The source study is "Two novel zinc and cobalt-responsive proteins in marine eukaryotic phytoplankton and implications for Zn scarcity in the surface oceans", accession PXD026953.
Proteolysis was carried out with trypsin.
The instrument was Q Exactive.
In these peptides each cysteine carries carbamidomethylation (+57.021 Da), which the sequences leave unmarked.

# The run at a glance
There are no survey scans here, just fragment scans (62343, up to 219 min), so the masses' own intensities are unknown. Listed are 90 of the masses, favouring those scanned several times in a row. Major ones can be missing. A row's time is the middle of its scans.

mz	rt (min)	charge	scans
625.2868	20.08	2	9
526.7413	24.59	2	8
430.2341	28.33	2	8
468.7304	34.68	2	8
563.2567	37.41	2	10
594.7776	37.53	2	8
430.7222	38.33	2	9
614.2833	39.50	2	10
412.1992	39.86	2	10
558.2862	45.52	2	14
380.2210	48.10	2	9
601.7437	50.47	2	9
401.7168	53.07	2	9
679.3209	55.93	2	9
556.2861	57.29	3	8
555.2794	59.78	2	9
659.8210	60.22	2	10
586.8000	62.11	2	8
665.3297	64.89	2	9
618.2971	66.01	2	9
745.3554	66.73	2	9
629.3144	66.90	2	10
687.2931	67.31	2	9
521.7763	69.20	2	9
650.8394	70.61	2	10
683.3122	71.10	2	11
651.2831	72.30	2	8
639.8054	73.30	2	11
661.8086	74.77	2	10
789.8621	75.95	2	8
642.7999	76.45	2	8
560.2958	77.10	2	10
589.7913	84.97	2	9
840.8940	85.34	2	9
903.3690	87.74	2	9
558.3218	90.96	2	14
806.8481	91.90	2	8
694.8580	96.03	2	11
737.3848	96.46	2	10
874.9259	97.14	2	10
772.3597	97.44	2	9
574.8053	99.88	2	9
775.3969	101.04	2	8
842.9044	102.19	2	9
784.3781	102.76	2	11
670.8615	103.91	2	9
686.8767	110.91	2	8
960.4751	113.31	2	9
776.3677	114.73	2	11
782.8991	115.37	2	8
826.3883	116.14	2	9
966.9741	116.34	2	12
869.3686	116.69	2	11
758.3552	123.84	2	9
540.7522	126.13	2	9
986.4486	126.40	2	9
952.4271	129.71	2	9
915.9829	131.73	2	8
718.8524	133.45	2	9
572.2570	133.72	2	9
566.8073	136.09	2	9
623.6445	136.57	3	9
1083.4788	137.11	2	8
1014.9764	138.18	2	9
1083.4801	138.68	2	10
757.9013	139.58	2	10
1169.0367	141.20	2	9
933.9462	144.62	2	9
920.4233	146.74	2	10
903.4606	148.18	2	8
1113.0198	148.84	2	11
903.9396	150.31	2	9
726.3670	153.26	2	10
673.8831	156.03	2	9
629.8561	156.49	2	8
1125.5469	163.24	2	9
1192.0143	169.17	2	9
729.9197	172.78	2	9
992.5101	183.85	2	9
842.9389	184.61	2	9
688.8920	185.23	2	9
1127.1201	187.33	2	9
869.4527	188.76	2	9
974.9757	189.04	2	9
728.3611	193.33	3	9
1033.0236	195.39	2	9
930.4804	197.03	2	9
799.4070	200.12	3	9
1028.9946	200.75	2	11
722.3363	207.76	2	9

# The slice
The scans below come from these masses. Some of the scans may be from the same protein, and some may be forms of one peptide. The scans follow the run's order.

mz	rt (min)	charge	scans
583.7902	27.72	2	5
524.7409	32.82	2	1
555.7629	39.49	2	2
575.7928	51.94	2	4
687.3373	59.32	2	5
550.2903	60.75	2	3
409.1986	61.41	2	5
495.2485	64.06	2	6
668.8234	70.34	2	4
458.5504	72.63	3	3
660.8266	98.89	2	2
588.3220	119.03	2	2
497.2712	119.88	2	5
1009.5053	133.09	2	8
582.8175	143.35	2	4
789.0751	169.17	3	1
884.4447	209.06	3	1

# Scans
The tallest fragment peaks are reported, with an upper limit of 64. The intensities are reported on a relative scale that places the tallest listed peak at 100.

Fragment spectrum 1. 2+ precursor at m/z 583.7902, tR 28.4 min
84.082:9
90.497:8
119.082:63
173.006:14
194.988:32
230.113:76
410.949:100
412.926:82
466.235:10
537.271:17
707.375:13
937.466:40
Sequence: TQTEAVATAM[+15.9949]K 90%
Marked peaks: 84.082: imm. K-NH3, 230.113: b2, 466.235: y4, 537.271: y5, 707.375: y7, 937.466: y9

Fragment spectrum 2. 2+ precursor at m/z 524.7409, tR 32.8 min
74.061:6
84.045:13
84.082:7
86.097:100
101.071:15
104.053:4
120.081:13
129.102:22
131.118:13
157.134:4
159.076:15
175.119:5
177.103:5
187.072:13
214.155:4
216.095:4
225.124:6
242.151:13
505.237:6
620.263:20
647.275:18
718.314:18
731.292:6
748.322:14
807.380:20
Sequence: DALQDTNDR isolated at M+1 99%
Marked peaks: 74.061: imm. T, 84.045: imm. Q-NH3, 86.097: imm. L/I, 101.071: imm. Q, 159.076: a2, 175.119: y1, 187.072: b2, 214.155: internal-LQ-CO, 242.151: internal-LQ, 505.237: y4, 620.263: y5, 731.292: y6-NH3, 748.322: y6

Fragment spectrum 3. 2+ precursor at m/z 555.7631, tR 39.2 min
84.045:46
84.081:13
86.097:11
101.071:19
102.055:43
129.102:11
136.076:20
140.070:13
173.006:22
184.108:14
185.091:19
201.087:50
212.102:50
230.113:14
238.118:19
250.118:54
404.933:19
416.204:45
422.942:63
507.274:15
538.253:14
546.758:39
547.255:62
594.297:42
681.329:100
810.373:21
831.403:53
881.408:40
Sequence: QTAESSANFR 99%
Marked peaks: 84.045: imm. E-H2O, 101.071: a1, 102.055: imm. E, 201.087: internal-AE, 212.102: b2-H2O, 230.113: b2, 546.758: precursor-H2O++, 594.297: y5, 681.329: y6, 810.373: y7, 881.408: y8

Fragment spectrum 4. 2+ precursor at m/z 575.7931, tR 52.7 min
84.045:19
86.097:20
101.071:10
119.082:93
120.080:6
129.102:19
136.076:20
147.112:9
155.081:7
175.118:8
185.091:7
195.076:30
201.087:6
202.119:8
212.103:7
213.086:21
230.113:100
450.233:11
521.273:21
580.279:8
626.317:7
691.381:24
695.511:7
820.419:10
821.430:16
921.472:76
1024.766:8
Compared with scan 1, the neutral mass is about 15.99 Da lighter. The peaks in common include that scan's b2. Shifted by that mass: scan 1's y4 to 450.233, y5 to 521.273, y7 to 691.381, y9 to 921.472.
Sequence: TQTEAVATAMK 99%
Marked peaks: 84.045: imm. E-H2O, 101.071: imm. Q, 129.102: y1-H2O, 147.112: y1, 201.087: internal-EA, 202.119: a2, 212.103: b2-H2O, 213.086: b2-NH3, 230.113: b2, 450.233: y4, 521.273: y5, 691.381: y7, 820.419: y8, 921.472: y9

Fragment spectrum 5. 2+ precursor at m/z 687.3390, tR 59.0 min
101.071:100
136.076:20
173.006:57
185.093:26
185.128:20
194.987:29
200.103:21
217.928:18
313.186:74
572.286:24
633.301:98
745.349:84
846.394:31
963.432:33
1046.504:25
Sequence: LAQVVDDPQCTK 90%
Marked peaks: 101.071: imm. Q, 185.128: b2, 313.186: b3, 633.301: y5

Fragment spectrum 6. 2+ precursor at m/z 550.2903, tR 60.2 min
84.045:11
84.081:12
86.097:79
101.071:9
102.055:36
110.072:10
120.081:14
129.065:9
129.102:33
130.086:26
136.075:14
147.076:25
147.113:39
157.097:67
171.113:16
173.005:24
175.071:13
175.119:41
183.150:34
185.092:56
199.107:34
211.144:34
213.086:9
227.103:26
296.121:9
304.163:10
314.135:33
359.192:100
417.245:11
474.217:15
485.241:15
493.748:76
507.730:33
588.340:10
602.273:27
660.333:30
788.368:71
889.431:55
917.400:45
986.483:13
Sequence: LPTQNEIER 99%
Marked peaks: 84.045: imm. E-H2O, 86.097: imm. L/I, 101.071: imm. Q, 102.055: imm. E, 175.119: y1, 183.150: a2, 211.144: b2, 304.163: y2, 417.245: y3, 485.241: y8-NH3++, 493.748: y8++, 660.333: y5, 889.431: y7, 986.483: y8
Likely also present: SPEWQDPDK (2+), giving 147.113: y1, 185.092: b2, 314.135: b3, 359.192: y3, 474.217: y4, 602.273: y5, 917.400: y7

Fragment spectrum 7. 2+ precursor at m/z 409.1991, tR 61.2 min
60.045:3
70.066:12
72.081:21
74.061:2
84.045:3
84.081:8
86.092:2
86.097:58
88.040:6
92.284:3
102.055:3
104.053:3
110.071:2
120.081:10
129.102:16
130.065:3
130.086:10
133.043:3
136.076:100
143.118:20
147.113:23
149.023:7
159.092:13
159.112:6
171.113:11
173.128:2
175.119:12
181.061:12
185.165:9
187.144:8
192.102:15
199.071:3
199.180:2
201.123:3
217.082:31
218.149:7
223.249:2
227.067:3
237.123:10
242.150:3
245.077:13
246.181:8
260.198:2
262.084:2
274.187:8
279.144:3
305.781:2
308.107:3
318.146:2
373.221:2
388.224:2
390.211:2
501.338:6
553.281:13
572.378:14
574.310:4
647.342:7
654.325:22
Sequence: no reliable match

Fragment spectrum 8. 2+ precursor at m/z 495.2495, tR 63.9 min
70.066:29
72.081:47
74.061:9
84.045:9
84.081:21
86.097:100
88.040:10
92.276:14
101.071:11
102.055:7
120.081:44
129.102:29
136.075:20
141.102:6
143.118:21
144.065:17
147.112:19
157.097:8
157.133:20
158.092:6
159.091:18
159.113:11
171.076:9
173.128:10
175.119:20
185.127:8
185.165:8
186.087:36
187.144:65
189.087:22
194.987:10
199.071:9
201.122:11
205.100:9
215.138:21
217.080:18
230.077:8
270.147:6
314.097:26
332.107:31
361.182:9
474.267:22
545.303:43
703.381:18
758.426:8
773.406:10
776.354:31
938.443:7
Sequence: DTDIALGER 99%
Marked peaks: 74.061: imm. T, 84.045: imm. E-H2O, 86.097: imm. L/I, 88.040: a1, 102.055: imm. E, 158.092: y1-NH3, 175.119: y1, 189.087: a2, 199.071: b2-H2O, 217.080: b2, 314.097: b3-H2O, 332.107: b3, 361.182: y3, 474.267: y4, 545.303: y5, 773.406: y7

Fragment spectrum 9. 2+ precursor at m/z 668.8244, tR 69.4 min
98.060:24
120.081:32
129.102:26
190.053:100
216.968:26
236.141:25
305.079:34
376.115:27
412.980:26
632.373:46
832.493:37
Sequence: [+42.0106]-M[+15.9949]DAETVSELRK 99%
Marked peaks: 129.102: y1-H2O, 190.053: b1, 305.079: b2, 376.115: b3, 632.373: y5, 832.493: y7

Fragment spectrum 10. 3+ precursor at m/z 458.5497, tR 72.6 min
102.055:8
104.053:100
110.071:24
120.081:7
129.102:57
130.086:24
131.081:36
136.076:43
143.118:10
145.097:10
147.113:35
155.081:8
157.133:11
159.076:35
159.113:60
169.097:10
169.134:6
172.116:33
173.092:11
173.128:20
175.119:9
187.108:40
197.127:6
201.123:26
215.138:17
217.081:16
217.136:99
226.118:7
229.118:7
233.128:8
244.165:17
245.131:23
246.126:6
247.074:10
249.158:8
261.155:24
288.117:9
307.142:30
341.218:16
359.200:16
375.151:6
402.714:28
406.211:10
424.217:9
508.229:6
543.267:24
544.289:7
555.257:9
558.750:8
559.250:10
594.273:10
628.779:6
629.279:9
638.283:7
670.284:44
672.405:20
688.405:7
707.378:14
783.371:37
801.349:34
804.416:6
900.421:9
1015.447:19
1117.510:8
Sequence: VSATDVEEHVCK 99%
Marked peaks: 102.055: imm. E, 110.071: imm. H, 129.102: y1-H2O, 130.086: y1-NH3, 147.113: y1, 159.113: a2, 169.097: b2-H2O, 187.108: b2, 288.117: internal-ATD, 307.142: y2, 375.151: internal-SATD, 406.211: y3, 508.229: y8++, 543.267: y4, 558.750: y9++, 559.250: y9++ isotope, 594.273: y10++, 628.779: y11-H2O++, 629.279: y11-NH3++, 801.349: y6, 900.421: y7, 1015.447: y8

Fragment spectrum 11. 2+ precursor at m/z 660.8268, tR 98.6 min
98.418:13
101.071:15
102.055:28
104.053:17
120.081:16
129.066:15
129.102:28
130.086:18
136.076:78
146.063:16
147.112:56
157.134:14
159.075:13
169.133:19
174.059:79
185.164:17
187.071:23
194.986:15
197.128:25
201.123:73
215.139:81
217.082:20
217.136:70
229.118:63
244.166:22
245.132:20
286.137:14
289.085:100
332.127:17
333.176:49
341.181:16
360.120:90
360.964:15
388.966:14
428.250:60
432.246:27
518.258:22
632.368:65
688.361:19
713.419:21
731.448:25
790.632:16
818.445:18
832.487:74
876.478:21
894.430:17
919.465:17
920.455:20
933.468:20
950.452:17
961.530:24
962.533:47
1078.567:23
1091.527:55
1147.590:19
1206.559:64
Compared with scan 9, the neutral mass is about 16.00 Da lighter. The peaks in common include that scan's y5 and y7. Shifted by that mass: that scan's b1 to 174.059, b2 to 289.085, b3 to 360.120.
Sequence: [+42.0106]-MDAETVSELRK 98%
Marked peaks: 102.055: imm. E, 104.053: imm. M, 129.102: y1-H2O, 130.086: y1-NH3, 146.063: a1, 147.112: y1, 174.059: b1, 289.085: b2, 332.127: a3, 360.120: b3, 632.368: y5, 731.448: y6, 832.487: y7, 961.530: y8, 1147.590: y10
Likely also present: IDGTDTWVVGEK (2+), giving 229.118: b2, 286.137: b3, 333.176: y3, 432.246: y4, 933.468: y8, 1091.527: y10, 1206.559: y11

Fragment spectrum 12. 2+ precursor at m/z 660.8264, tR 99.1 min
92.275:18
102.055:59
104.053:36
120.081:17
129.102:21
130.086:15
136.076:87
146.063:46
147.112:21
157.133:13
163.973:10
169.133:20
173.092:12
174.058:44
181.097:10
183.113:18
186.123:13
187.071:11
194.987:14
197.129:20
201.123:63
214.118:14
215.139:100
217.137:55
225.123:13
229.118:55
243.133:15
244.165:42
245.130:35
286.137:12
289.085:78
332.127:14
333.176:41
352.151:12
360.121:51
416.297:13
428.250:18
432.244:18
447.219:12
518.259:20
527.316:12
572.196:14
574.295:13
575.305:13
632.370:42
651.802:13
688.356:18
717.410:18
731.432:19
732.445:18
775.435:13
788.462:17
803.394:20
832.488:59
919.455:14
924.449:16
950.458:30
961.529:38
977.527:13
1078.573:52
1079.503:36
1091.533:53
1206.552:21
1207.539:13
The same precursor as scan 11. Shared peaks include that scan's b1, b2, b3, y1, y5, y7 and y8.
Sequence: [+42.0106]-MDAETVSELRK 99%
Marked peaks: 102.055: imm. E, 104.053: imm. M, 129.102: y1-H2O, 130.086: y1-NH3, 146.063: a1, 147.112: y1, 174.058: b1, 289.085: b2, 332.127: a3, 360.121: b3, 416.297: y3, 572.196: b5-H2O, 574.295: y10++, 632.370: y5, 832.488: y7, 961.529: y8

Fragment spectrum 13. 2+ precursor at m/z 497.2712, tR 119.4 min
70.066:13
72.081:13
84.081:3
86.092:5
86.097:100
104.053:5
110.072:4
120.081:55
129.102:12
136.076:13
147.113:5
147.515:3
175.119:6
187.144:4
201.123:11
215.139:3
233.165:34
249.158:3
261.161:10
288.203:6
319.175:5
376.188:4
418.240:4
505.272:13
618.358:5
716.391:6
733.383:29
Sequence: FLDLSVGSR 99%
Marked peaks: 72.081: imm. V, 86.097: imm. L/I, 120.081: imm. F, 175.119: y1, 201.123: internal-LS, 233.165: a2, 261.161: b2, 319.175: y3, 376.188: b3, 418.240: y4, 505.272: y5, 618.358: y6, 733.383: y7

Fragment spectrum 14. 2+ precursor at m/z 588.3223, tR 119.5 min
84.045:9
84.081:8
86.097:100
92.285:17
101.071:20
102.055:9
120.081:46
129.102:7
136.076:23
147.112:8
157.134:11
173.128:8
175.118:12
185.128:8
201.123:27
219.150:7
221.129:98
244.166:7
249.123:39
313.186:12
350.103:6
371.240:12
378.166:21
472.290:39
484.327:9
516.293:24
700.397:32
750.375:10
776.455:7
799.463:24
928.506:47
Sequence: unidentified
A peptide near this m/z would explain some peaks: TFEVSELPVR (2+), giving 175.118: y1, 249.123: b2, 371.240: y3, 378.166: b3, 484.327: y4, 700.397: y6, 799.463: y7, 928.506: y8

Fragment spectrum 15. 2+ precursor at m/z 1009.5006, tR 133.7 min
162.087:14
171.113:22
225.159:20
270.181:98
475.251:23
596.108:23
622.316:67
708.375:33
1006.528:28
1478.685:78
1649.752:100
Sequence: VAVVGGGPSGACAAEIFAQEK 90%
Marked peaks: 171.113: b2, 270.181: b3, 475.251: y4, 622.316: y5, 1006.528: y9, 1478.685: y14, 1649.752: y17

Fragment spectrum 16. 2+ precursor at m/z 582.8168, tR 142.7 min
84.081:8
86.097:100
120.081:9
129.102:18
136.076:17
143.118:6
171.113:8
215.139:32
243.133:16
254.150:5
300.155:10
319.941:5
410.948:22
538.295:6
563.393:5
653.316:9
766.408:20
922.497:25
Sequence: IEGVLDYISR 99%
Marked peaks: 86.097: imm. L/I, 136.076: imm. Y, 215.139: a2, 243.133: b2, 300.155: b3, 538.295: y4, 653.316: y5, 766.408: y6, 922.497: y8

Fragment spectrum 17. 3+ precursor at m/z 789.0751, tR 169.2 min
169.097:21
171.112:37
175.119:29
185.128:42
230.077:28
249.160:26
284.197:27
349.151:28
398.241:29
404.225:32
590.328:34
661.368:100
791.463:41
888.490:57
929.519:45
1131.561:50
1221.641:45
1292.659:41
Sequence: unassigned

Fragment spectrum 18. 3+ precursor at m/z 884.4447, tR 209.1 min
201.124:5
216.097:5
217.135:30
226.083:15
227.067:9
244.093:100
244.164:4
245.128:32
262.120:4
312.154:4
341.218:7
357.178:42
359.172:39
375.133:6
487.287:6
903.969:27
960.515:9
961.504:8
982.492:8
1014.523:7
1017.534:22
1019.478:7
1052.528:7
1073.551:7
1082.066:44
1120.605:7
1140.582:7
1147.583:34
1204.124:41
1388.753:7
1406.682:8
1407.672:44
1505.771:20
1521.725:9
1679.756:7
Sequence: DQLMENLTSLYQSIEQNRPSGVK isolated at M+1 90%
Marked peaks: 201.124: internal-SL, 216.097: a2, 226.083: b2-H2O, 227.067: b2-NH3, 244.093: b2, 357.178: b3, 375.133: internal-MEN, 487.287: y5, 903.969: y16++, 960.515: y17++, 1014.523: y9, 1017.534: y18++, 1073.551: y19-NH3++, 1082.066: y19++, 1147.583: y20++, 1204.124: y21++, 1505.771: y13

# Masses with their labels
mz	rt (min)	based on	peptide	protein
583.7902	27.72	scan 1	TQTEAVATAM[+15.9949]K	Synthase of ATP synthase (B8C8L2)
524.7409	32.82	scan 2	DALQDTNDR isolated at M+1	NADPH nitrite reductase (B8BTJ8)
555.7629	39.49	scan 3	QTAESSANFR	Synthase of ATP synthase (B8C8L2)
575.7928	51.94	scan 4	TQTEAVATAMK	Synthase of ATP synthase (B8C8L2)
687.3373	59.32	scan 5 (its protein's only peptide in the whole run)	LAQVVDDPQCTK	protochlorophyllide reductase (B8C1W6) (rests on one peptide)
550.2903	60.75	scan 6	LPTQNEIER	Geranylgeranyl diphosphate reductase, chloroplastic (B8CDB3)
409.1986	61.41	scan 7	unknown	-
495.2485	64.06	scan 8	DTDIALGER	NADPH nitrite reductase (B8BTJ8)
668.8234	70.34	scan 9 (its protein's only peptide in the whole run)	[+42.0106]-M[+15.9949]DAETVSELRK	RS15B (rests on one peptide)
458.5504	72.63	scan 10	VSATDVEEHVCK	RS13
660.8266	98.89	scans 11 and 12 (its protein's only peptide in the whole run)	[+42.0106]-MDAETVSELRK	RS15B (rests on one peptide)
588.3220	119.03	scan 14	unknown	-
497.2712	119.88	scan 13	FLDLSVGSR	Synthase of ATP synthase (B8C8L2)
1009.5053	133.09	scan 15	VAVVGGGPSGACAAEIFAQEK	Geranylgeranyl diphosphate reductase, chloroplastic (B8CDB3)
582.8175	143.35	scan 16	IEGVLDYISR	V-type h-atpase subunit (B8BR92)
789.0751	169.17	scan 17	unknown	-
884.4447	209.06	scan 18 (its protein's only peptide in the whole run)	DQLMENLTSLYQSIEQNRPSGVK isolated at M+1	rpl1 (rests on one peptide)

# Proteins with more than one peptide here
- Scans 1, 3, 4 and 13: 3 peptides of Synthase of ATP synthase (THAPSDRAFT_29359, B8C8L2, Thalassiosira pseudonana). These scans cover residues 66-75, 151-161 and 192-200 of its 209 residues.
- Scans 2 and 8: 2 peptides of NADPH nitrite reductase (NIR_1, B8BTJ8, Thalassiosira pseudonana). These scans cover residues 258-266 and 571-579 of its 1006 residues.
- Scans 6 and 15: 2 peptides of Geranylgeranyl diphosphate reductase, chloroplastic (THAPSDRAFT_10234, B8CDB3, Thalassiosira pseudonana). These scans cover residues 5-25 and 320-328 of its 426 residues.